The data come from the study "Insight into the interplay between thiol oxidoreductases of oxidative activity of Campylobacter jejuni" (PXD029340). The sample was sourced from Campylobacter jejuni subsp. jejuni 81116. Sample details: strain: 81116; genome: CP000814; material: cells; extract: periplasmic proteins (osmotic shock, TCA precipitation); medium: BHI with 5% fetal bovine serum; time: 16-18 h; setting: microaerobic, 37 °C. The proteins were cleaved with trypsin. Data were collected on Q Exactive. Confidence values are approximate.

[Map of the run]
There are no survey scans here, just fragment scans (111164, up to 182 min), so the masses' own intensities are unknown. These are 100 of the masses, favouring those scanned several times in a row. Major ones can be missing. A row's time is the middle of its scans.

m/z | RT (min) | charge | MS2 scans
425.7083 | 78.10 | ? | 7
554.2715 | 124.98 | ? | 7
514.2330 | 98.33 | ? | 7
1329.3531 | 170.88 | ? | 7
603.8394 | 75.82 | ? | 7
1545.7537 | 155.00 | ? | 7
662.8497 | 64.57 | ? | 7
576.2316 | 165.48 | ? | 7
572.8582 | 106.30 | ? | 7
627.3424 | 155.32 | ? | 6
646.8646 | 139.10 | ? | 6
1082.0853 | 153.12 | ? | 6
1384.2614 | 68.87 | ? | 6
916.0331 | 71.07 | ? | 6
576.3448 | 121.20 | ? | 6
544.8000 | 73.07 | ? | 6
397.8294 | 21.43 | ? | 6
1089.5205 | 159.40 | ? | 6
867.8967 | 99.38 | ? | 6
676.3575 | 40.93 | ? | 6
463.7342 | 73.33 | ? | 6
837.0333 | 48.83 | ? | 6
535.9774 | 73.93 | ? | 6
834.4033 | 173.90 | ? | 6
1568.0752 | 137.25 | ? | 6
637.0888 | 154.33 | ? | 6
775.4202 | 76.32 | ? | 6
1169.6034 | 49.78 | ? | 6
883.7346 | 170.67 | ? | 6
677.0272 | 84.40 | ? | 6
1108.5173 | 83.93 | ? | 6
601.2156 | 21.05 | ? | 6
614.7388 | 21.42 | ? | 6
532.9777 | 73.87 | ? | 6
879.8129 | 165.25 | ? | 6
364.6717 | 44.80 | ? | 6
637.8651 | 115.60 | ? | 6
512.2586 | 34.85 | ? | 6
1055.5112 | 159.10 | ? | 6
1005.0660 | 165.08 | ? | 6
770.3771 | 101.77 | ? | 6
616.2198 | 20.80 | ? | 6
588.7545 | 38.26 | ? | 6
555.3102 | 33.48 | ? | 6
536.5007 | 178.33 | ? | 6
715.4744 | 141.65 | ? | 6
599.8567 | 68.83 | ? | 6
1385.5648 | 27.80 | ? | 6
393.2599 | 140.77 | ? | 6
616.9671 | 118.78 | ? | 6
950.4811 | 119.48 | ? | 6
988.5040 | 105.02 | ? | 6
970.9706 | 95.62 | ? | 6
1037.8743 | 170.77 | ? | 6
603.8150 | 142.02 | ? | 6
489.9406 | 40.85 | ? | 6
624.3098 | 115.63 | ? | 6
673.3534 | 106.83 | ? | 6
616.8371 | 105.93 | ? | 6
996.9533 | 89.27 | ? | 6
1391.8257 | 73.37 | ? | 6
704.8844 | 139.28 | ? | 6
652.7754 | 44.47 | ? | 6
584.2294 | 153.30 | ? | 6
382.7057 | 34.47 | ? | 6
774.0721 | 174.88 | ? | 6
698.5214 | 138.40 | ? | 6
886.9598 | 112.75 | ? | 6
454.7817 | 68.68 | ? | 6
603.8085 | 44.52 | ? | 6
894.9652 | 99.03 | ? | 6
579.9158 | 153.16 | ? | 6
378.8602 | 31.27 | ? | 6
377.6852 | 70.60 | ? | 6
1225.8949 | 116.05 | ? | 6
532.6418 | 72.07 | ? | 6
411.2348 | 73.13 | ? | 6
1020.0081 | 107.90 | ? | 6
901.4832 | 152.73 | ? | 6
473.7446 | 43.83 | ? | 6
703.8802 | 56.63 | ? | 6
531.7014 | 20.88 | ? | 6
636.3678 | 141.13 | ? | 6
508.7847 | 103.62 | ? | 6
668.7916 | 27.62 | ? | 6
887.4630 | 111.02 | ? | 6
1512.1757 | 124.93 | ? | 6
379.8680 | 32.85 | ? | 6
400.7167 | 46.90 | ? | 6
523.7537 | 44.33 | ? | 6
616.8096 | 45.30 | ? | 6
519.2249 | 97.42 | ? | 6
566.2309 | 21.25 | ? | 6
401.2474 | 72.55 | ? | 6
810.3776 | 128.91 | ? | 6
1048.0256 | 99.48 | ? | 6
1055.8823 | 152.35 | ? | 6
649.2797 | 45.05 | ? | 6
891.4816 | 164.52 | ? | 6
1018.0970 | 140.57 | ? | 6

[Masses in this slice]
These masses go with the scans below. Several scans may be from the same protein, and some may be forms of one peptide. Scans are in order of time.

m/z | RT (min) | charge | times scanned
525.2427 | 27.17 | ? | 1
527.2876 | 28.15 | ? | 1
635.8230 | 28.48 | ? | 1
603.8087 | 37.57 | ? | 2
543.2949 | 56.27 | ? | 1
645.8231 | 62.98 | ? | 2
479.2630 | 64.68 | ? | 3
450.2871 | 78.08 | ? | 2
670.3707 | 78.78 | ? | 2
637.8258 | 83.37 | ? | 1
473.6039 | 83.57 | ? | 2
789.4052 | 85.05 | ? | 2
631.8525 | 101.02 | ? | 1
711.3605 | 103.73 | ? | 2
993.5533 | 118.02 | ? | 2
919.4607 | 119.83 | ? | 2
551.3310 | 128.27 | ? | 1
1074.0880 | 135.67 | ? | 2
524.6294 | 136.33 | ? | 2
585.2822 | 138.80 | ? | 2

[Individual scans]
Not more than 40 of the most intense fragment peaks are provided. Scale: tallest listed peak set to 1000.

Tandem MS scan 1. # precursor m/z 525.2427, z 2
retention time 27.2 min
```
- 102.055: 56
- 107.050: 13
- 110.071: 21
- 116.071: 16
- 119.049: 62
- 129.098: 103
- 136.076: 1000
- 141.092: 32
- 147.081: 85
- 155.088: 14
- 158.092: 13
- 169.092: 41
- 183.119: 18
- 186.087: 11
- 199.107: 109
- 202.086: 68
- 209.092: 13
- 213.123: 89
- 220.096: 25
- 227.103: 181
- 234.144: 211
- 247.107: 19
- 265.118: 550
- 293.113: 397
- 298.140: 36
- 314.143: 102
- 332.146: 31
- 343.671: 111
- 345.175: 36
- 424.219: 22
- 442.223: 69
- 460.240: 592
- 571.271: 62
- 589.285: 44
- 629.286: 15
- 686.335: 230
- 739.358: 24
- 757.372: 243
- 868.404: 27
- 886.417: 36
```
Matches:
1. YEAPEPESK [99%]
From: Uncharacterized protein (APU83_00970, A0A5T0Z477)
Marked peaks:
```
- 102.055: 56 = immonium E
- 107.050: 13 = unknown
- 110.071: 21 = unknown
- 116.071: 16 = unknown
- 119.049: 62 = unknown
- 129.098: 103 = unknown
- 136.076: 1000 = immonium Y
- 141.092: 32 = unknown
- 147.081: 85 = unknown
- 155.088: 14 = unknown
- 158.092: 13 = unknown
- 169.092: 41 = unknown
- 183.119: 18 = unknown
- 186.087: 11 = unknown
- 199.107: 109 = int. PE-CO
- 202.086: 68 = unknown
- 209.092: 13 = int. PE-H2O
- 213.123: 89 = unknown
- 220.096: 25 = unknown
- 227.103: 181 = int. PE
- 234.144: 211 = y2
- 247.107: 19 = unknown
- 265.118: 550 = a2
- 293.113: 397 = b2
- 298.140: 36 = int. EAP
- 314.143: 102 = unknown
- 332.146: 31 = unknown
- 343.671: 111 = y6(2+)
- 345.175: 36 = y3-H2O
- 424.219: 22 = unknown
- 442.223: 69 = unknown
- 460.240: 592 = y4
- 571.271: 62 = y5-H2O
- 589.285: 44 = y5
- 629.286: 15 = unknown
- 686.335: 230 = y6
- 739.358: 24 = y7-H2O
- 757.372: 243 = y7
- 868.404: 27 = y8-H2O
- 886.417: 36 = y8
```

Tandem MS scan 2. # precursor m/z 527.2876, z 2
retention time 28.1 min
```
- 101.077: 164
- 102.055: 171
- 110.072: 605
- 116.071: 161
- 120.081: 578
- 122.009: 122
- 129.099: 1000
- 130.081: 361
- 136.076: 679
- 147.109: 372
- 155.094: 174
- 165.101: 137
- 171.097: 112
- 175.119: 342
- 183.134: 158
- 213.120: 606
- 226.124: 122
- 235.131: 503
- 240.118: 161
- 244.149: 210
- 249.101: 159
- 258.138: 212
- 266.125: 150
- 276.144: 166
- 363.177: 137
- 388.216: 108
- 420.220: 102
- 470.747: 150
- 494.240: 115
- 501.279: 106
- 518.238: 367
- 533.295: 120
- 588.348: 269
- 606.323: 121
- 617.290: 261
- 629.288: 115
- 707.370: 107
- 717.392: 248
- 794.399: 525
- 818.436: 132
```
Matches:
1. IGVNHGSIEK [55%]
2. other [45%]
From: 4-hydroxy-3-methylbut-2-en-1-yl diphosphate synthase (flavodoxin) (ispG, A8FLB6), if the peptide is right
Marked peaks:
```
- 101.077: 164 = unknown
- 102.055: 171 = immonium E
- 110.072: 605 = immonium H
- 116.071: 161 = unknown
- 120.081: 578 = unknown
- 122.009: 122 = unknown
- 129.099: 1000 = unknown
- 130.081: 361 = unknown
- 136.076: 679 = unknown
- 147.109: 372 = unknown
- 155.094: 174 = unknown
- 165.101: 137 = unknown
- 171.097: 112 = unknown
- 175.119: 342 = unknown
- 183.134: 158 = unknown
- 213.120: 606 = unknown
- 226.124: 122 = unknown
- 235.131: 503 = unknown
- 240.118: 161 = unknown
- 244.149: 210 = unknown
- 249.101: 159 = unknown
- 258.138: 212 = unknown
- 266.125: 150 = unknown
- 276.144: 166 = unknown
- 363.177: 137 = unknown
- 388.216: 108 = unknown
- 420.220: 102 = unknown
- 470.747: 150 = y9(2+)
- 494.240: 115 = unknown
- 501.279: 106 = unknown
- 518.238: 367 = unknown
- 533.295: 120 = y5
- 588.348: 269 = unknown
- 606.323: 121 = unknown
- 617.290: 261 = unknown
- 629.288: 115 = unknown
- 707.370: 107 = unknown
- 717.392: 248 = unknown
- 794.399: 525 = unknown
- 818.436: 132 = unknown
```

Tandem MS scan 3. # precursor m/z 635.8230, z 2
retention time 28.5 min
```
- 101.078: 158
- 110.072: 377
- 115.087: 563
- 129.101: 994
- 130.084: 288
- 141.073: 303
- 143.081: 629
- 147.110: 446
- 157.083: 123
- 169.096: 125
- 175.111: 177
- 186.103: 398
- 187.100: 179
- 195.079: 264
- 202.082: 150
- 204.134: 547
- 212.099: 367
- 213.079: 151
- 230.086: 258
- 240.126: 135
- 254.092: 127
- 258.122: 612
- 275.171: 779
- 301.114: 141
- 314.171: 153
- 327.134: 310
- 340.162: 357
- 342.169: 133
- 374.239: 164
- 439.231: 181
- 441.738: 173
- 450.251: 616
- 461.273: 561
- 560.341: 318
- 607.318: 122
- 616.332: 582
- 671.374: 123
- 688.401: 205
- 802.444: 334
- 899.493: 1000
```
Matches:
1. AADNPNQVSVAGK [99%]
From: Uncharacterized protein (APU83_00970, A0A5T0Z477)
Marked peaks:
```
- 101.078: 158 = unknown
- 110.072: 377 = unknown
- 115.087: 563 = a2
- 129.101: 994 = y1-H2O
- 130.084: 288 = y1-NH3
- 141.073: 303 = unknown
- 143.081: 629 = b2
- 147.110: 446 = y1
- 157.083: 123 = unknown
- 169.096: 125 = unknown
- 175.111: 177 = unknown
- 186.103: 398 = unknown
- 187.100: 179 = unknown
- 195.079: 264 = unknown
- 202.082: 150 = unknown
- 204.134: 547 = y2
- 212.099: 367 = unknown
- 213.079: 151 = unknown
- 230.086: 258 = unknown
- 240.126: 135 = unknown
- 254.092: 127 = unknown
- 258.122: 612 = unknown
- 275.171: 779 = y3
- 301.114: 141 = int. ADN
- 314.171: 153 = unknown
- 327.134: 310 = unknown
- 340.162: 357 = int. PNQ
- 342.169: 133 = unknown
- 374.239: 164 = y4
- 439.231: 181 = int. PNQV
- 441.738: 173 = y9-NH3(2+)
- 450.251: 616 = y9(2+)
- 461.273: 561 = y5
- 560.341: 318 = y6
- 607.318: 122 = unknown
- 616.332: 582 = unknown
- 671.374: 123 = y7-NH3
- 688.401: 205 = y7
- 802.444: 334 = y8
- 899.493: 1000 = y9
```

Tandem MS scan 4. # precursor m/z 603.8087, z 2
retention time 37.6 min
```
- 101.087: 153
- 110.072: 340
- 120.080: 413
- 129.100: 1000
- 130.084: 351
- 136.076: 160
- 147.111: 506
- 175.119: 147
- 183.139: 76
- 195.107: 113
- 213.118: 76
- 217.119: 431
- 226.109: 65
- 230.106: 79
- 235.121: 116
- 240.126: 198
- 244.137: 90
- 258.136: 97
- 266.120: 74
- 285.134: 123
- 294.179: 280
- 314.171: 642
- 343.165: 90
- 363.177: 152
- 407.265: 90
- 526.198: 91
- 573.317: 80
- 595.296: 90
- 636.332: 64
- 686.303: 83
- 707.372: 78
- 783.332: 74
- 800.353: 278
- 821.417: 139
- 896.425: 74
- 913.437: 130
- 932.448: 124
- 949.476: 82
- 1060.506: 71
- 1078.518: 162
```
Matches:
1. KEQNANDLFK [99%]
From: SPOR domain-containing protein (FRP39_01695, A0A5Y6NY88)
Marked peaks:
```
- 101.087: 153 = unknown
- 110.072: 340 = unknown
- 120.080: 413 = immonium F
- 129.100: 1000 = unknown
- 130.084: 351 = y1-NH3
- 136.076: 160 = unknown
- 147.111: 506 = y1
- 175.119: 147 = unknown
- 183.139: 76 = unknown
- 195.107: 113 = unknown
- 213.118: 76 = unknown
- 217.119: 431 = unknown
- 226.109: 65 = unknown
- 230.106: 79 = unknown
- 235.121: 116 = unknown
- 240.126: 198 = unknown
- 244.137: 90 = unknown
- 258.136: 97 = unknown
- 266.120: 74 = unknown
- 285.134: 123 = unknown
- 294.179: 280 = y2
- 314.171: 642 = unknown
- 343.165: 90 = b6(2+)
- 363.177: 152 = unknown
- 407.265: 90 = y3
- 526.198: 91 = unknown
- 573.317: 80 = unknown
- 595.296: 90 = precursor-NH3(2+)
- 636.332: 64 = y5
- 686.303: 83 = unknown
- 707.372: 78 = y6
- 783.332: 74 = b7-NH3
- 800.353: 278 = b7
- 821.417: 139 = y7
- 896.425: 74 = unknown
- 913.437: 130 = b8
- 932.448: 124 = y8-NH3
- 949.476: 82 = y8
- 1060.506: 71 = b9
- 1078.518: 162 = y9
```

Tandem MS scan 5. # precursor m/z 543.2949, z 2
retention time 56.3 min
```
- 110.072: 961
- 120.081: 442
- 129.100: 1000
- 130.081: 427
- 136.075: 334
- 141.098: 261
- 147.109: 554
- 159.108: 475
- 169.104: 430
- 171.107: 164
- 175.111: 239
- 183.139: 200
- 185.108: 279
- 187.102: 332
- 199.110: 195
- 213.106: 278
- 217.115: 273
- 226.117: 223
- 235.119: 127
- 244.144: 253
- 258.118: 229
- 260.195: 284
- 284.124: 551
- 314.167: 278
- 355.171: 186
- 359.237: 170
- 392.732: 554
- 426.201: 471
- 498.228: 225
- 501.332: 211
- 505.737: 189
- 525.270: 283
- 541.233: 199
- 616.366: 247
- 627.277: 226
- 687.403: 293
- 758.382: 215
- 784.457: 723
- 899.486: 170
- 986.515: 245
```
Matches:
1. VSDPADAAVLK [99%]
From: Uncharacterized protein (APU83_00970, A0A5T0Z477)
Marked peaks:
```
- 110.072: 961 = unknown
- 120.081: 442 = unknown
- 129.100: 1000 = unknown
- 130.081: 427 = unknown
- 136.075: 334 = unknown
- 141.098: 261 = unknown
- 147.109: 554 = unknown
- 159.108: 475 = unknown
- 169.104: 430 = unknown
- 171.107: 164 = unknown
- 175.111: 239 = unknown
- 183.139: 200 = unknown
- 185.108: 279 = unknown
- 187.102: 332 = unknown
- 199.110: 195 = unknown
- 213.106: 278 = unknown
- 217.115: 273 = unknown
- 226.117: 223 = unknown
- 235.119: 127 = unknown
- 244.144: 253 = unknown
- 258.118: 229 = unknown
- 260.195: 284 = y2
- 284.124: 551 = b3-H2O
- 314.167: 278 = unknown
- 355.171: 186 = unknown
- 359.237: 170 = unknown
- 392.732: 554 = y8(2+)
- 426.201: 471 = int. PADAA
- 498.228: 225 = unknown
- 501.332: 211 = unknown
- 505.737: 189 = unknown
- 525.270: 283 = int. PADAAV
- 541.233: 199 = unknown
- 616.366: 247 = y6
- 627.277: 226 = unknown
- 687.403: 293 = y7
- 758.382: 215 = unknown
- 784.457: 723 = y8
- 899.486: 170 = y9
- 986.515: 245 = y10
```

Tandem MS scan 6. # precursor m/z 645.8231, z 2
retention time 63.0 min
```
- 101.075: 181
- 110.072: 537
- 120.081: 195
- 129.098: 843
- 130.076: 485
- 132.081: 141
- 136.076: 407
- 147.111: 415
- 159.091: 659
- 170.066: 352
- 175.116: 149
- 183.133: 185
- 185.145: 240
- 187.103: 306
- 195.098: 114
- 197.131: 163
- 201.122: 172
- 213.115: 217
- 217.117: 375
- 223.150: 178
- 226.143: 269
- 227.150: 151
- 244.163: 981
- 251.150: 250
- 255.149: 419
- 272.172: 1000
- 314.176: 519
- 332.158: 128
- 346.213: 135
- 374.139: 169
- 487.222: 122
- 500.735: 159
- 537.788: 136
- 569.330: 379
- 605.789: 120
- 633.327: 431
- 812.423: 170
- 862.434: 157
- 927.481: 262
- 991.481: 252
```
Matches:
1. WIETQPM[Oxidation]EIK [90%]
From: Saccharopine dehydrogenase family protein (BTS81_06785, A0A5T0Q9A3)
Marked peaks:
```
- 101.075: 181 = unknown
- 110.072: 537 = unknown
- 120.081: 195 = unknown
- 129.098: 843 = unknown
- 130.076: 485 = unknown
- 132.081: 141 = unknown
- 136.076: 407 = unknown
- 147.111: 415 = y1
- 159.091: 659 = immonium W
- 170.066: 352 = unknown
- 175.116: 149 = unknown
- 183.133: 185 = unknown
- 185.145: 240 = unknown
- 187.103: 306 = unknown
- 195.098: 114 = unknown
- 197.131: 163 = unknown
- 201.122: 172 = unknown
- 213.115: 217 = unknown
- 217.117: 375 = unknown
- 223.150: 178 = unknown
- 226.143: 269 = unknown
- 227.150: 151 = unknown
- 244.163: 981 = unknown
- 251.150: 250 = unknown
- 255.149: 419 = unknown
- 272.172: 1000 = a2
- 314.176: 519 = unknown
- 332.158: 128 = unknown
- 346.213: 135 = unknown
- 374.139: 169 = int. PM[Oxidation]E
- 487.222: 122 = int. PM[Oxidation]EI
- 500.735: 159 = unknown
- 537.788: 136 = unknown
- 569.330: 379 = y5-CH4SO
- 605.789: 120 = unknown
- 633.327: 431 = y5
- 812.423: 170 = unknown
- 862.434: 157 = y7
- 927.481: 262 = y8-CH4SO
- 991.481: 252 = y8
```

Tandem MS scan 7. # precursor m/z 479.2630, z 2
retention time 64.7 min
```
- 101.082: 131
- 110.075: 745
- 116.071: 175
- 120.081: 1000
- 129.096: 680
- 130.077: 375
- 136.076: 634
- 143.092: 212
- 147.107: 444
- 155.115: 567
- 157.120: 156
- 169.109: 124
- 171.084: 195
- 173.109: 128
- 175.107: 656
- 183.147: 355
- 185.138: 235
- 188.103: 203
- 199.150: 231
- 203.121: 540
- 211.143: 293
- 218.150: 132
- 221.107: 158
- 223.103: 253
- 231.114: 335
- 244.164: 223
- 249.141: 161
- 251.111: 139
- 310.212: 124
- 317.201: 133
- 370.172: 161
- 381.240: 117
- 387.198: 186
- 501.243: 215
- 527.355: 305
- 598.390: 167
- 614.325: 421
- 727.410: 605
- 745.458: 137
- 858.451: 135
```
Matches:
1. VMLLNPDR [99%]
From: Coproporphyrinogen-III oxidase (hemN, A0A5T2CF63)
Marked peaks:
```
- 101.082: 131 = unknown
- 110.075: 745 = unknown
- 116.071: 175 = unknown
- 120.081: 1000 = unknown
- 129.096: 680 = unknown
- 130.077: 375 = unknown
- 136.076: 634 = unknown
- 143.092: 212 = unknown
- 147.107: 444 = unknown
- 155.115: 567 = unknown
- 157.120: 156 = unknown
- 169.109: 124 = unknown
- 171.084: 195 = unknown
- 173.109: 128 = unknown
- 175.107: 656 = unknown
- 183.147: 355 = unknown
- 185.138: 235 = unknown
- 188.103: 203 = unknown
- 199.150: 231 = unknown
- 203.121: 540 = a2
- 211.143: 293 = unknown
- 218.150: 132 = unknown
- 221.107: 158 = unknown
- 223.103: 253 = unknown
- 231.114: 335 = b2
- 244.164: 223 = unknown
- 249.141: 161 = unknown
- 251.111: 139 = unknown
- 310.212: 124 = unknown
- 317.201: 133 = unknown
- 370.172: 161 = y3-NH3
- 381.240: 117 = unknown
- 387.198: 186 = y3
- 501.243: 215 = y4
- 527.355: 305 = unknown
- 598.390: 167 = unknown
- 614.325: 421 = y5
- 727.410: 605 = y6
- 745.458: 137 = unknown
- 858.451: 135 = y7
```

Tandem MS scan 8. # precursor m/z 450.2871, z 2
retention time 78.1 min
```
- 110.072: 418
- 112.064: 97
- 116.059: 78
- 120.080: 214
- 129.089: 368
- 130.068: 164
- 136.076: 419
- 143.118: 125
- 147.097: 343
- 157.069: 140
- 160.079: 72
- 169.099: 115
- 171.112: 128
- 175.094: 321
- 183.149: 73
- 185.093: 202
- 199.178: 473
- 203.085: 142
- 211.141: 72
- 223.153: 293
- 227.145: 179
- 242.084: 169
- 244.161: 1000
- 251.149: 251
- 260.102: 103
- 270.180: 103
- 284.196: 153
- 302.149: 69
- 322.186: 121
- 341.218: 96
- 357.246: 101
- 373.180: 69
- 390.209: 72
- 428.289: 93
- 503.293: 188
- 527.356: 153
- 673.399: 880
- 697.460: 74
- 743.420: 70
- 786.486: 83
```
Matches:
1. LIGILTNR [99%]
From: Inosine-5'-monophosphate dehydrogenase (guaB, A0A5T2B7I4)
Marked peaks:
```
- 110.072: 418 = unknown
- 112.064: 97 = unknown
- 116.059: 78 = unknown
- 120.080: 214 = unknown
- 129.089: 368 = unknown
- 130.068: 164 = unknown
- 136.076: 419 = unknown
- 143.118: 125 = unknown
- 147.097: 343 = unknown
- 157.069: 140 = unknown
- 160.079: 72 = unknown
- 169.099: 115 = unknown
- 171.112: 128 = unknown
- 175.094: 321 = unknown
- 183.149: 73 = unknown
- 185.093: 202 = unknown
- 199.178: 473 = a2
- 203.085: 142 = unknown
- 211.141: 72 = unknown
- 223.153: 293 = unknown
- 227.145: 179 = unknown
- 242.084: 169 = unknown
- 244.161: 1000 = unknown
- 251.149: 251 = unknown
- 260.102: 103 = unknown
- 270.180: 103 = unknown
- 284.196: 153 = b3
- 302.149: 69 = unknown
- 322.186: 121 = unknown
- 341.218: 96 = unknown
- 357.246: 101 = unknown
- 373.180: 69 = y3-NH3
- 390.209: 72 = y3
- 428.289: 93 = unknown
- 503.293: 188 = y4
- 527.356: 153 = unknown
- 673.399: 880 = y6
- 697.460: 74 = unknown
- 743.420: 70 = unknown
- 786.486: 83 = y7
```

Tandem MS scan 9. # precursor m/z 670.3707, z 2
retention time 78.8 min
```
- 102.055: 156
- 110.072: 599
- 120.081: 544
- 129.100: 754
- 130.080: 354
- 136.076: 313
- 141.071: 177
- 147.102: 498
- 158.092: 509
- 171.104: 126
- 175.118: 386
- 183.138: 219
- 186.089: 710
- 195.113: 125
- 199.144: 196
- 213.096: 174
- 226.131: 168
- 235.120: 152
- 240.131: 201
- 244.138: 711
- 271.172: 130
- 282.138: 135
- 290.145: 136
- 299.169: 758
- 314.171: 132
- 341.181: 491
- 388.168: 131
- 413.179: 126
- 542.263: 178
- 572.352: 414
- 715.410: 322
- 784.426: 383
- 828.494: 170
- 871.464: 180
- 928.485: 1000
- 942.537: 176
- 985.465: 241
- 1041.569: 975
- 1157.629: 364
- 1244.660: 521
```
Matches:
1. NAIIGSPDIGGVAR [99%]
From: Ribose-phosphate pyrophosphokinase (prs, Q9PP15)
Marked peaks:
```
- 102.055: 156 = unknown
- 110.072: 599 = unknown
- 120.081: 544 = unknown
- 129.100: 754 = unknown
- 130.080: 354 = unknown
- 136.076: 313 = unknown
- 141.071: 177 = unknown
- 147.102: 498 = unknown
- 158.092: 509 = a2
- 171.104: 126 = unknown
- 175.118: 386 = y1
- 183.138: 219 = unknown
- 186.089: 710 = b2
- 195.113: 125 = unknown
- 199.144: 196 = unknown
- 213.096: 174 = unknown
- 226.131: 168 = unknown
- 235.120: 152 = unknown
- 240.131: 201 = unknown
- 244.138: 711 = unknown
- 271.172: 130 = a3
- 282.138: 135 = unknown
- 290.145: 136 = unknown
- 299.169: 758 = b3
- 314.171: 132 = unknown
- 341.181: 491 = unknown
- 388.168: 131 = unknown
- 413.179: 126 = unknown
- 542.263: 178 = unknown
- 572.352: 414 = y6
- 715.410: 322 = unknown
- 784.426: 383 = y8
- 828.494: 170 = unknown
- 871.464: 180 = y9
- 928.485: 1000 = y10
- 942.537: 176 = unknown
- 985.465: 241 = unknown
- 1041.569: 975 = y11
- 1157.629: 364 = unknown
- 1244.660: 521 = unknown
```

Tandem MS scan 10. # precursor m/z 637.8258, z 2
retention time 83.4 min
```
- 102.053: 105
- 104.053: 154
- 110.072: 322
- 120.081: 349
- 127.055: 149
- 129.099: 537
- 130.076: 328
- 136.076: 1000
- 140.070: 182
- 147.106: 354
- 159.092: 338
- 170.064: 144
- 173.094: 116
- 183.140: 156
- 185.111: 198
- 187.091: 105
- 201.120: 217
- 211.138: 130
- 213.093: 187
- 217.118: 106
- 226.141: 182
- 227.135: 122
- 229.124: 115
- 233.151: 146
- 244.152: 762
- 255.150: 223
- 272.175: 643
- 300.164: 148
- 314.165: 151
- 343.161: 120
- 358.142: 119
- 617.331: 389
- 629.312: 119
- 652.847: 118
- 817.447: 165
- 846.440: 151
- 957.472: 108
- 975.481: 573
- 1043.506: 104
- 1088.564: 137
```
Compared with scan 6, the neutral mass is about 15.99 Da lighter. Moved by the same mass: scan 6's y5 to 617.33, y7 to 846.44, y8 to 975.48.
Matches:
1. WIETQPMEIK [90%]
From: Saccharopine dehydrogenase family protein (BTS81_06785, A0A5T0Q9A3)
Marked peaks:
```
- 102.053: 105 = unknown
- 104.053: 154 = immonium M
- 110.072: 322 = unknown
- 120.081: 349 = unknown
- 127.055: 149 = unknown
- 129.099: 537 = unknown
- 130.076: 328 = unknown
- 136.076: 1000 = unknown
- 140.070: 182 = unknown
- 147.106: 354 = unknown
- 159.092: 338 = immonium W
- 170.064: 144 = unknown
- 173.094: 116 = unknown
- 183.140: 156 = unknown
- 185.111: 198 = unknown
- 187.091: 105 = unknown
- 201.120: 217 = unknown
- 211.138: 130 = unknown
- 213.093: 187 = unknown
- 217.118: 106 = unknown
- 226.141: 182 = unknown
- 227.135: 122 = unknown
- 229.124: 115 = unknown
- 233.151: 146 = unknown
- 244.152: 762 = unknown
- 255.150: 223 = unknown
- 272.175: 643 = a2
- 300.164: 148 = y5-H2O(2+)
- 314.165: 151 = unknown
- 343.161: 120 = unknown
- 358.142: 119 = int. PME
- 617.331: 389 = y5
- 629.312: 119 = precursor-NH3(2+)
- 652.847: 118 = unknown
- 817.447: 165 = unknown
- 846.440: 151 = y7
- 957.472: 108 = y8-H2O
- 975.481: 573 = y8
- 1043.506: 104 = unknown
- 1088.564: 137 = y9
```

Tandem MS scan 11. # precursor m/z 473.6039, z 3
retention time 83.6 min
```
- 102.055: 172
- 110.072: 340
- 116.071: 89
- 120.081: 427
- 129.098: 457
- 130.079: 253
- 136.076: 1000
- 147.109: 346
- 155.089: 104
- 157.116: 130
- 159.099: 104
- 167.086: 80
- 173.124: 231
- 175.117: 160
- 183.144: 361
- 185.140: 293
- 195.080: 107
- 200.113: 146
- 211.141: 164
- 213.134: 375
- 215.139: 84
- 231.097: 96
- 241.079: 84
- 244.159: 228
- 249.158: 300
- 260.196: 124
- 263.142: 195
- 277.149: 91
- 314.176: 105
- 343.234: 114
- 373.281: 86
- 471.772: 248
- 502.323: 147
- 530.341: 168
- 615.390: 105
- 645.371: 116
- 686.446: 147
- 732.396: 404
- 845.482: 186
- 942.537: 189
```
Matches:
1. YLSLPLSDAGVKR [99%]
From: Ribose-phosphate pyrophosphokinase (prs, Q9PP15)
Marked peaks:
```
- 102.055: 172 = unknown
- 110.072: 340 = unknown
- 116.071: 89 = unknown
- 120.081: 427 = unknown
- 129.098: 457 = unknown
- 130.079: 253 = unknown
- 136.076: 1000 = immonium Y
- 147.109: 346 = unknown
- 155.089: 104 = unknown
- 157.116: 130 = unknown
- 159.099: 104 = unknown
- 167.086: 80 = unknown
- 173.124: 231 = unknown
- 175.117: 160 = y1
- 183.144: 361 = unknown
- 185.140: 293 = unknown
- 195.080: 107 = unknown
- 200.113: 146 = unknown
- 211.141: 164 = unknown
- 213.134: 375 = unknown
- 215.139: 84 = unknown
- 231.097: 96 = unknown
- 241.079: 84 = unknown
- 244.159: 228 = unknown
- 249.158: 300 = a2
- 260.196: 124 = unknown
- 263.142: 195 = unknown
- 277.149: 91 = b2
- 314.176: 105 = unknown
- 343.234: 114 = unknown
- 373.281: 86 = unknown
- 471.772: 248 = y9(2+)
- 502.323: 147 = unknown
- 530.341: 168 = y5
- 615.390: 105 = unknown
- 645.371: 116 = y6
- 686.446: 147 = unknown
- 732.396: 404 = y7
- 845.482: 186 = y8
- 942.537: 189 = y9
```

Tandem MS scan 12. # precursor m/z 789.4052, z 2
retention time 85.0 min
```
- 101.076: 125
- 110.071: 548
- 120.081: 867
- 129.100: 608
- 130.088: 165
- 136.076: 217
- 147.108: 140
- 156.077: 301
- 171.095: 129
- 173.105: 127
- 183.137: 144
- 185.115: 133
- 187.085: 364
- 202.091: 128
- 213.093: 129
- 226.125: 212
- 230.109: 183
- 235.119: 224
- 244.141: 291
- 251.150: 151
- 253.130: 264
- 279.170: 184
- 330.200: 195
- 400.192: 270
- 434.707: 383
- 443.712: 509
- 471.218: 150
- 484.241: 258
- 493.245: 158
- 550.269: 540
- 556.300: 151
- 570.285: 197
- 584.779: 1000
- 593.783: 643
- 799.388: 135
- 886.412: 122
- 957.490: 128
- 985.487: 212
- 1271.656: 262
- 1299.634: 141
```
Matches:
1. RVYHNESVNSLFI [99%]
From: Ribose-phosphate pyrophosphokinase (prs, Q9PP15)
Marked peaks:
```
- 101.076: 125 = unknown
- 110.071: 548 = immonium H
- 120.081: 867 = immonium F
- 129.100: 608 = unknown
- 130.088: 165 = unknown
- 136.076: 217 = immonium Y
- 147.108: 140 = unknown
- 156.077: 301 = unknown
- 171.095: 129 = unknown
- 173.105: 127 = unknown
- 183.137: 144 = unknown
- 185.115: 133 = unknown
- 187.085: 364 = unknown
- 202.091: 128 = unknown
- 213.093: 129 = unknown
- 226.125: 212 = unknown
- 230.109: 183 = unknown
- 235.119: 224 = unknown
- 244.141: 291 = unknown
- 251.150: 151 = unknown
- 253.130: 264 = unknown
- 279.170: 184 = y2
- 330.200: 195 = unknown
- 400.192: 270 = b6(2+)
- 434.707: 383 = b7-H2O(2+)
- 443.712: 509 = b7(2+)
- 471.218: 150 = unknown
- 484.241: 258 = b8-H2O(2+)
- 493.245: 158 = b8(2+)
- 550.269: 540 = b9(2+)
- 556.300: 151 = b4
- 570.285: 197 = unknown
- 584.779: 1000 = b10-H2O(2+)
- 593.783: 643 = b10(2+)
- 799.388: 135 = b6
- 886.412: 122 = b7
- 957.490: 128 = a8
- 985.487: 212 = b8
- 1271.656: 262 = a11
- 1299.634: 141 = b11
```

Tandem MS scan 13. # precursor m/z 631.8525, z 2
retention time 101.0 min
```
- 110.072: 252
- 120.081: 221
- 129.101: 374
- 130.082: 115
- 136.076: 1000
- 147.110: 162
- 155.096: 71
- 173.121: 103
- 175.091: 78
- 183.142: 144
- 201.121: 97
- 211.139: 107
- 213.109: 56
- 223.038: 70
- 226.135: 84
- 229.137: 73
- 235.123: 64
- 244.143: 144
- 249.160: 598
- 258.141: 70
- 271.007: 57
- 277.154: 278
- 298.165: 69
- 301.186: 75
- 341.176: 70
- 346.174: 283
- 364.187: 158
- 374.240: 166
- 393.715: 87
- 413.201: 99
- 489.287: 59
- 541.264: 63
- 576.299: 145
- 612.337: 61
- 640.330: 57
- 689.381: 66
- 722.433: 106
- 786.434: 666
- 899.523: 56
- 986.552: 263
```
Relative to scan 11, this peptide measures about 156.10 Da lighter. Recurring here: scan 11's b2. Moved by the same mass: that scan's y5 to 374.24 (y4 here), y7 to 576.30 (y6 here), y8 to 689.38 (y7 here), y9 to 786.43 (y8 here).
Matches:
1. YLSLPLSDAGVK [99%]
From: Ribose-phosphate pyrophosphokinase (prs, Q9PP15)
Marked peaks:
```
- 110.072: 252 = unknown
- 120.081: 221 = unknown
- 129.101: 374 = y1-H2O
- 130.082: 115 = unknown
- 136.076: 1000 = immonium Y
- 147.110: 162 = y1
- 155.096: 71 = unknown
- 173.121: 103 = unknown
- 175.091: 78 = unknown
- 183.142: 144 = unknown
- 201.121: 97 = int. LS
- 211.139: 107 = unknown
- 213.109: 56 = unknown
- 223.038: 70 = unknown
- 226.135: 84 = unknown
- 229.137: 73 = unknown
- 235.123: 64 = unknown
- 244.143: 144 = unknown
- 249.160: 598 = a2
- 258.141: 70 = unknown
- 271.007: 57 = unknown
- 277.154: 278 = b2
- 298.165: 69 = unknown
- 301.186: 75 = unknown
- 341.176: 70 = unknown
- 346.174: 283 = b3-H2O
- 364.187: 158 = b3
- 374.240: 166 = y4
- 393.715: 87 = unknown
- 413.201: 99 = int. PLSD
- 489.287: 59 = unknown
- 541.264: 63 = int. PLSDAG
- 576.299: 145 = y6
- 612.337: 61 = unknown
- 640.330: 57 = unknown
- 689.381: 66 = y7
- 722.433: 106 = unknown
- 786.434: 666 = y8
- 899.523: 56 = y9
- 986.552: 263 = y10
```

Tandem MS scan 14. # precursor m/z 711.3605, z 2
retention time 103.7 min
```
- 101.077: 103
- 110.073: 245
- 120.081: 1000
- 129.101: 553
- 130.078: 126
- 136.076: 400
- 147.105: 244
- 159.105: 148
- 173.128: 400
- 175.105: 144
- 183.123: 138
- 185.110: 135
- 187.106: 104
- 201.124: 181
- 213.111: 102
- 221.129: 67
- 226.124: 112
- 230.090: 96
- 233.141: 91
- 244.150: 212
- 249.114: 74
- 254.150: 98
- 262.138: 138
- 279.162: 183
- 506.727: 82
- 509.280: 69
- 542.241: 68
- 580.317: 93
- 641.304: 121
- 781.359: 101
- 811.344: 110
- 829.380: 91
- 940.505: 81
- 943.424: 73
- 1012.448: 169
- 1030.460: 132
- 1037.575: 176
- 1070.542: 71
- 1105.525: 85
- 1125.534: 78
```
Matches:
1. VYHNESVNSLFI [90%]
From: Ribose-phosphate pyrophosphokinase (prs, Q9PP15)
Marked peaks:
```
- 101.077: 103 = unknown
- 110.073: 245 = immonium H
- 120.081: 1000 = immonium F
- 129.101: 553 = unknown
- 130.078: 126 = unknown
- 136.076: 400 = immonium Y
- 147.105: 244 = unknown
- 159.105: 148 = unknown
- 173.128: 400 = unknown
- 175.105: 144 = unknown
- 183.123: 138 = unknown
- 185.110: 135 = unknown
- 187.106: 104 = unknown
- 201.124: 181 = unknown
- 213.111: 102 = unknown
- 221.129: 67 = unknown
- 226.124: 112 = unknown
- 230.090: 96 = unknown
- 233.141: 91 = unknown
- 244.150: 212 = unknown
- 249.114: 74 = unknown
- 254.150: 98 = unknown
- 262.138: 138 = unknown
- 279.162: 183 = unknown
- 506.727: 82 = b9-H2O(2+)
- 509.280: 69 = unknown
- 542.241: 68 = unknown
- 580.317: 93 = unknown
- 641.304: 121 = unknown
- 781.359: 101 = unknown
- 811.344: 110 = unknown
- 829.380: 91 = b7
- 940.505: 81 = unknown
- 943.424: 73 = b8
- 1012.448: 169 = b9-H2O
- 1030.460: 132 = b9
- 1037.575: 176 = unknown
- 1070.542: 71 = unknown
- 1105.525: 85 = unknown
- 1125.534: 78 = b10-H2O
```

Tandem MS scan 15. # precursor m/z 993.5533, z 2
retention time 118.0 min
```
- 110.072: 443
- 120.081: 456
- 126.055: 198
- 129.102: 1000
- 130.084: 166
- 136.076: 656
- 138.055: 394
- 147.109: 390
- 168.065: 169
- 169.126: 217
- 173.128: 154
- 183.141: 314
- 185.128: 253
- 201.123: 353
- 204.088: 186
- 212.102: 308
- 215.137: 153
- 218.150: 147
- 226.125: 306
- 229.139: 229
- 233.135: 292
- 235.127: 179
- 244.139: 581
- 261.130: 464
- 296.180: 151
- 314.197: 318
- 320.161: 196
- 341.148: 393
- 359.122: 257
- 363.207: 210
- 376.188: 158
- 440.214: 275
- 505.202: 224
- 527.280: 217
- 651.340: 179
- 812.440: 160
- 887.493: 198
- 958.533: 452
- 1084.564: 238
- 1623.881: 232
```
Matches:
1. AKYPNLDLIAGNIATAAAAK [60%]
2. other [40%]
From: Inosine-5'-monophosphate dehydrogenase (guaB, A0A5T2B7I4), if the peptide is right
Marked peaks:
```
- 110.072: 443 = unknown
- 120.081: 456 = unknown
- 126.055: 198 = unknown
- 129.102: 1000 = y1-H2O
- 130.084: 166 = y1-NH3
- 136.076: 656 = immonium Y
- 138.055: 394 = unknown
- 147.109: 390 = unknown
- 168.065: 169 = unknown
- 169.126: 217 = unknown
- 173.128: 154 = unknown
- 183.141: 314 = unknown
- 185.128: 253 = unknown
- 201.123: 353 = y2-NH3
- 204.088: 186 = unknown
- 212.102: 308 = unknown
- 215.137: 153 = unknown
- 218.150: 147 = y2
- 226.125: 306 = unknown
- 229.139: 229 = unknown
- 233.135: 292 = unknown
- 235.127: 179 = unknown
- 244.139: 581 = unknown
- 261.130: 464 = unknown
- 296.180: 151 = unknown
- 314.197: 318 = unknown
- 320.161: 196 = unknown
- 341.148: 393 = unknown
- 359.122: 257 = unknown
- 363.207: 210 = b3
- 376.188: 158 = unknown
- 440.214: 275 = int. PNLD
- 505.202: 224 = unknown
- 527.280: 217 = unknown
- 651.340: 179 = unknown
- 812.440: 160 = unknown
- 887.493: 198 = y10
- 958.533: 452 = y11
- 1084.564: 238 = unknown
- 1623.881: 232 = unknown
```

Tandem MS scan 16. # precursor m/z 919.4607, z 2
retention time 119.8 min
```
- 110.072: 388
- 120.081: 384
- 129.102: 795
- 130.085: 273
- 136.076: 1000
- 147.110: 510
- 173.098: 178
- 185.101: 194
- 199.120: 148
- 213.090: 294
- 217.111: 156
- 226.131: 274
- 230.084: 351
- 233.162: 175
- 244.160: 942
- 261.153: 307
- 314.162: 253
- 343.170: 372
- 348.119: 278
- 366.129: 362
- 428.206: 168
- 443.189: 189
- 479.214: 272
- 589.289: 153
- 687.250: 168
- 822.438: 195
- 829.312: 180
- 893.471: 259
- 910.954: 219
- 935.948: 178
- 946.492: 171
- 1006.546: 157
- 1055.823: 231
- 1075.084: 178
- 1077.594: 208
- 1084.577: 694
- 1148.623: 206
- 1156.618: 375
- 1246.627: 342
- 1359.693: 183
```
Matches:
1. DSYLLYHEELESLVK [90%]
From: Saccharopine dehydrogenase family protein (BTS81_06785, A0A5T0Q9A3)
Marked peaks:
```
- 110.072: 388 = immonium H
- 120.081: 384 = unknown
- 129.102: 795 = y1-H2O
- 130.085: 273 = y1-NH3
- 136.076: 1000 = immonium Y
- 147.110: 510 = y1
- 173.098: 178 = unknown
- 185.101: 194 = unknown
- 199.120: 148 = unknown
- 213.090: 294 = unknown
- 217.111: 156 = unknown
- 226.131: 274 = unknown
- 230.084: 351 = unknown
- 233.162: 175 = unknown
- 244.160: 942 = unknown
- 261.153: 307 = unknown
- 314.162: 253 = unknown
- 343.170: 372 = unknown
- 348.119: 278 = b3-H2O
- 366.129: 362 = b3
- 428.206: 168 = unknown
- 443.189: 189 = unknown
- 479.214: 272 = b4
- 589.289: 153 = unknown
- 687.250: 168 = unknown
- 822.438: 195 = unknown
- 829.312: 180 = unknown
- 893.471: 259 = unknown
- 910.954: 219 = precursor-NH3(2+)
- 935.948: 178 = unknown
- 946.492: 171 = y8
- 1006.546: 157 = unknown
- 1055.823: 231 = unknown
- 1075.084: 178 = unknown
- 1077.594: 208 = unknown
- 1084.577: 694 = unknown
- 1148.623: 206 = unknown
- 1156.618: 375 = unknown
- 1246.627: 342 = y10
- 1359.693: 183 = y11
```

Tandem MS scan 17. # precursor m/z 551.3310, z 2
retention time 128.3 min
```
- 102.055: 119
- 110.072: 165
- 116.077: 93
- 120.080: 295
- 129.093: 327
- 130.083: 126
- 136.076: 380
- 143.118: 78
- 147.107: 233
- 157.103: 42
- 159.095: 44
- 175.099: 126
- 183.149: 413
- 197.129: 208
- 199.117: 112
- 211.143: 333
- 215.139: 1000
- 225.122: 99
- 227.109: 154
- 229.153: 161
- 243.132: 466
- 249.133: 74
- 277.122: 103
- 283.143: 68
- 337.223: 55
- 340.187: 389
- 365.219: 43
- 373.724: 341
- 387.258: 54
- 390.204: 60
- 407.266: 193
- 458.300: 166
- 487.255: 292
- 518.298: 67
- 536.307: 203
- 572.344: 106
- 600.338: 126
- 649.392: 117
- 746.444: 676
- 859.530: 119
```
Matches:
1. EIIPIEFLK [99%]
From: Saccharopine dehydrogenase family protein (BTS81_06785, A0A5T0Q9A3)
Marked peaks:
```
- 102.055: 119 = a1
- 110.072: 165 = unknown
- 116.077: 93 = unknown
- 120.080: 295 = immonium F
- 129.093: 327 = unknown
- 130.083: 126 = unknown
- 136.076: 380 = unknown
- 143.118: 78 = unknown
- 147.107: 233 = unknown
- 157.103: 42 = unknown
- 159.095: 44 = unknown
- 175.099: 126 = unknown
- 183.149: 413 = int. IP-CO
- 197.129: 208 = unknown
- 199.117: 112 = unknown
- 211.143: 333 = int. IP
- 215.139: 1000 = a2
- 225.122: 99 = b2-H2O
- 227.109: 154 = unknown
- 229.153: 161 = unknown
- 243.132: 466 = b2
- 249.133: 74 = unknown
- 277.122: 103 = unknown
- 283.143: 68 = unknown
- 337.223: 55 = unknown
- 340.187: 389 = int. PIE
- 365.219: 43 = unknown
- 373.724: 341 = y6(2+)
- 387.258: 54 = unknown
- 390.204: 60 = int. IEF
- 407.266: 193 = y3
- 458.300: 166 = unknown
- 487.255: 292 = int. PIEF
- 518.298: 67 = y4-H2O
- 536.307: 203 = y4
- 572.344: 106 = unknown
- 600.338: 126 = int. PIEFL
- 649.392: 117 = y5
- 746.444: 676 = y6
- 859.530: 119 = y7
```

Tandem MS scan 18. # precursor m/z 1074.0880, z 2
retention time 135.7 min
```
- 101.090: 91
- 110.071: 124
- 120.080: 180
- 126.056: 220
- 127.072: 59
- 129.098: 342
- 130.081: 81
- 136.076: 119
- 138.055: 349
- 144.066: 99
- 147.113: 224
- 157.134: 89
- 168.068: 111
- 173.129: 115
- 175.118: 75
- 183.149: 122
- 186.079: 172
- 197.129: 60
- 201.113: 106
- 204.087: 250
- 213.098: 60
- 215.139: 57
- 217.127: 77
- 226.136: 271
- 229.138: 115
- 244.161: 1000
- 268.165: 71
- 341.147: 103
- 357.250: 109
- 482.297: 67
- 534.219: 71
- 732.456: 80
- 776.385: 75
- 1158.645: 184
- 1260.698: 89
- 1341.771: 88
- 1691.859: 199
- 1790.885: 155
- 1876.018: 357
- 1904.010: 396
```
Matches:
1. ALTFEDVLLRPGYSEVLPK [90%]
From: Inosine-5'-monophosphate dehydrogenase (guaB, A0A5T2B7I4)
Marked peaks:
```
- 101.090: 91 = unknown
- 110.071: 124 = unknown
- 120.080: 180 = immonium F
- 126.056: 220 = unknown
- 127.072: 59 = unknown
- 129.098: 342 = unknown
- 130.081: 81 = unknown
- 136.076: 119 = immonium Y
- 138.055: 349 = unknown
- 144.066: 99 = unknown
- 147.113: 224 = y1
- 157.134: 89 = a2
- 168.068: 111 = unknown
- 173.129: 115 = unknown
- 175.118: 75 = unknown
- 183.149: 122 = unknown
- 186.079: 172 = unknown
- 197.129: 60 = int. LT-H2O
- 201.113: 106 = unknown
- 204.087: 250 = unknown
- 213.098: 60 = unknown
- 215.139: 57 = int. LT
- 217.127: 77 = unknown
- 226.136: 271 = unknown
- 229.138: 115 = unknown
- 244.161: 1000 = y2
- 268.165: 71 = b3-H2O
- 341.147: 103 = unknown
- 357.250: 109 = y3
- 482.297: 67 = unknown
- 534.219: 71 = int. PGYSE
- 732.456: 80 = unknown
- 776.385: 75 = b7
- 1158.645: 184 = b10
- 1260.698: 89 = unknown
- 1341.771: 88 = unknown
- 1691.859: 199 = b15
- 1790.885: 155 = unknown
- 1876.018: 357 = a17
- 1904.010: 396 = b17
```

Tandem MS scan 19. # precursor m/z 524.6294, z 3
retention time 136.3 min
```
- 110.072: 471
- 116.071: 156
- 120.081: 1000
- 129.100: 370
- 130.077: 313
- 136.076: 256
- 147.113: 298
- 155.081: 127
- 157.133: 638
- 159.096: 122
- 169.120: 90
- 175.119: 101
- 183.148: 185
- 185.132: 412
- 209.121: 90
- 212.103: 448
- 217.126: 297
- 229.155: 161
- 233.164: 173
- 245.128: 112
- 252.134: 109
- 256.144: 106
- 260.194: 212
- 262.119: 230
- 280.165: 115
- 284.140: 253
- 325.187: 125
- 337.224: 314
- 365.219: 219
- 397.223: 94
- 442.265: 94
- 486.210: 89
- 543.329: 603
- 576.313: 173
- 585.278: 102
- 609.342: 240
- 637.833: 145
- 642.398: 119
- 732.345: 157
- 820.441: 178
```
Matches:
1. LAIFNYAHVPWLK [99%]
From: Coproporphyrinogen-III oxidase (hemN, A0A5T2CF63)
Marked peaks:
```
- 110.072: 471 = immonium H
- 116.071: 156 = unknown
- 120.081: 1000 = immonium F
- 129.100: 370 = unknown
- 130.077: 313 = unknown
- 136.076: 256 = immonium Y
- 147.113: 298 = y1
- 155.081: 127 = unknown
- 157.133: 638 = a2
- 159.096: 122 = unknown
- 169.120: 90 = unknown
- 175.119: 101 = unknown
- 183.148: 185 = unknown
- 185.132: 412 = b2
- 209.121: 90 = unknown
- 212.103: 448 = unknown
- 217.126: 297 = unknown
- 229.155: 161 = unknown
- 233.164: 173 = unknown
- 245.128: 112 = unknown
- 252.134: 109 = unknown
- 256.144: 106 = int. PW-CO
- 260.194: 212 = y2
- 262.119: 230 = int. FN
- 280.165: 115 = unknown
- 284.140: 253 = int. PW
- 325.187: 125 = unknown
- 337.224: 314 = unknown
- 365.219: 219 = unknown
- 397.223: 94 = int. PWL
- 442.265: 94 = unknown
- 486.210: 89 = int. NYAH
- 543.329: 603 = y4
- 576.313: 173 = unknown
- 585.278: 102 = unknown
- 609.342: 240 = unknown
- 637.833: 145 = y10(2+)
- 642.398: 119 = y5
- 732.345: 157 = unknown
- 820.441: 178 = unknown
```

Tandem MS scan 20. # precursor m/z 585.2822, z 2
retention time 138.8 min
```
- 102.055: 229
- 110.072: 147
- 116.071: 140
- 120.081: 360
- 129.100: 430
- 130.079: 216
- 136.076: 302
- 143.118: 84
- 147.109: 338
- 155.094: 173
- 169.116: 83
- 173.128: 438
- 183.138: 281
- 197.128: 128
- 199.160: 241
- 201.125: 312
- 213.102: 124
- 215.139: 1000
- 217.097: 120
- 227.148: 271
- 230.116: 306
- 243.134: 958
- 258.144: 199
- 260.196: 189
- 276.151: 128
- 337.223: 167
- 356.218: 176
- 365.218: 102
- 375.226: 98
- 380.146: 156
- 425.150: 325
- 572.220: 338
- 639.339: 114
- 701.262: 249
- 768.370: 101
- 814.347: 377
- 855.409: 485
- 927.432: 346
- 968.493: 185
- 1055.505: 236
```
Matches:
1. LEILEFC[Methylthio]EK [99%]
From: Coproporphyrinogen-III oxidase (hemN, A0A5T2CF63)
Marked peaks:
```
- 102.055: 229 = immonium E
- 110.072: 147 = unknown
- 116.071: 140 = unknown
- 120.081: 360 = immonium F
- 129.100: 430 = unknown
- 130.079: 216 = unknown
- 136.076: 302 = unknown
- 143.118: 84 = unknown
- 147.109: 338 = unknown
- 155.094: 173 = unknown
- 169.116: 83 = unknown
- 173.128: 438 = unknown
- 183.138: 281 = unknown
- 197.128: 128 = unknown
- 199.160: 241 = unknown
- 201.125: 312 = unknown
- 213.102: 124 = unknown
- 215.139: 1000 = a2
- 217.097: 120 = unknown
- 227.148: 271 = unknown
- 230.116: 306 = unknown
- 243.134: 958 = b2
- 258.144: 199 = y2-H2O
- 260.196: 189 = unknown
- 276.151: 128 = unknown
- 337.223: 167 = unknown
- 356.218: 176 = b3
- 365.218: 102 = unknown
- 375.226: 98 = unknown
- 380.146: 156 = unknown
- 425.150: 325 = y3
- 572.220: 338 = y4
- 639.339: 114 = unknown
- 701.262: 249 = y5
- 768.370: 101 = unknown
- 814.347: 377 = y6
- 855.409: 485 = unknown
- 927.432: 346 = y7
- 968.493: 185 = unknown
- 1055.505: 236 = unknown
```
Likely also present: LSISETYDLK, charge 2, m/z 584.81; its peaks: 201.13 [b2] | 260.20 [y2] | 375.23 [y3] | 639.34 [y5] | 855.41 [y7] | 968.49 [y8]

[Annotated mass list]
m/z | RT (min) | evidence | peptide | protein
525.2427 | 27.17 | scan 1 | YEAPEPESK | Uncharacterized protein (A0A5T0Z477)
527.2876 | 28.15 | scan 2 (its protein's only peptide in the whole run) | IGVNHGSIEK (uncertain) | ispG, if the peptide is right (rests on one peptide)
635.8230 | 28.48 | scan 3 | AADNPNQVSVAGK | Uncharacterized protein (A0A5T0Z477)
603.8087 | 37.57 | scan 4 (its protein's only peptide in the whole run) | KEQNANDLFK | SPOR domain-containing protein (A0A5Y6NY88) (rests on one peptide)
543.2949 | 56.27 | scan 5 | VSDPADAAVLK | Uncharacterized protein (A0A5T0Z477)
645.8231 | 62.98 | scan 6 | WIETQPM[Oxidation]EIK | Saccharopine dehydrogenase family protein (A0A5T0Q9A3)
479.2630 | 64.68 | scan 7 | VMLLNPDR | hemN
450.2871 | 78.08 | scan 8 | LIGILTNR | guaB
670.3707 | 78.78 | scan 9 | NAIIGSPDIGGVAR | prs
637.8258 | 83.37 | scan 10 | WIETQPMEIK | Saccharopine dehydrogenase family protein (A0A5T0Q9A3)
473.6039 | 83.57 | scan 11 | YLSLPLSDAGVKR | prs
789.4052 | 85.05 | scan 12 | RVYHNESVNSLFI | prs
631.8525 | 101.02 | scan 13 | YLSLPLSDAGVK | prs
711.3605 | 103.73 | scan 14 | VYHNESVNSLFI | prs
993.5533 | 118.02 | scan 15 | AKYPNLDLIAGNIATAAAAK (uncertain) | guaB, if the peptide is right
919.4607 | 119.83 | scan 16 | DSYLLYHEELESLVK | Saccharopine dehydrogenase family protein (A0A5T0Q9A3)
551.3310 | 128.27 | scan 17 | EIIPIEFLK | Saccharopine dehydrogenase family protein (A0A5T0Q9A3)
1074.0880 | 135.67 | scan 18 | ALTFEDVLLRPGYSEVLPK | guaB
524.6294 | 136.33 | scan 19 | LAIFNYAHVPWLK | hemN
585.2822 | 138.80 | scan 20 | LEILEFC[Methylthio]EK | hemN

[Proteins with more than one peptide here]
- Scans 1, 3 and 5: 3 peptides of Uncharacterized protein (APU83_00970, A0A5T0Z477). These scans cover residues 25-33, 46-56 and 63-75 of its 75 residues.
- Scans 6, 10, 16 and 17: 3 peptides of Saccharopine dehydrogenase family protein (BTS81_06785, A0A5T0Q9A3). These scans cover residues 204-213, 225-239 and 281-289 of its 401 residues.
- Scans 7, 19 and 20: 3 peptides of Coproporphyrinogen-III oxidase (hemN, A0A5T2CF63). These scans cover residues 224-244 and 262-270 of its 451 residues.
- Scans 8 and 18: 2 peptides of Inosine-5'-monophosphate dehydrogenase (guaB, A0A5T2B7I4). These scans cover residues 7-25 and 129-136 of its 485 residues. Scan 15 may belong here too.
- Scans 9, 11, 12, 13 and 14: 5 peptides of Ribose-phosphate pyrophosphokinase (prs, Q9PP15). These scans cover residues 22-34, 162-175 and 297-309 of its 309 residues.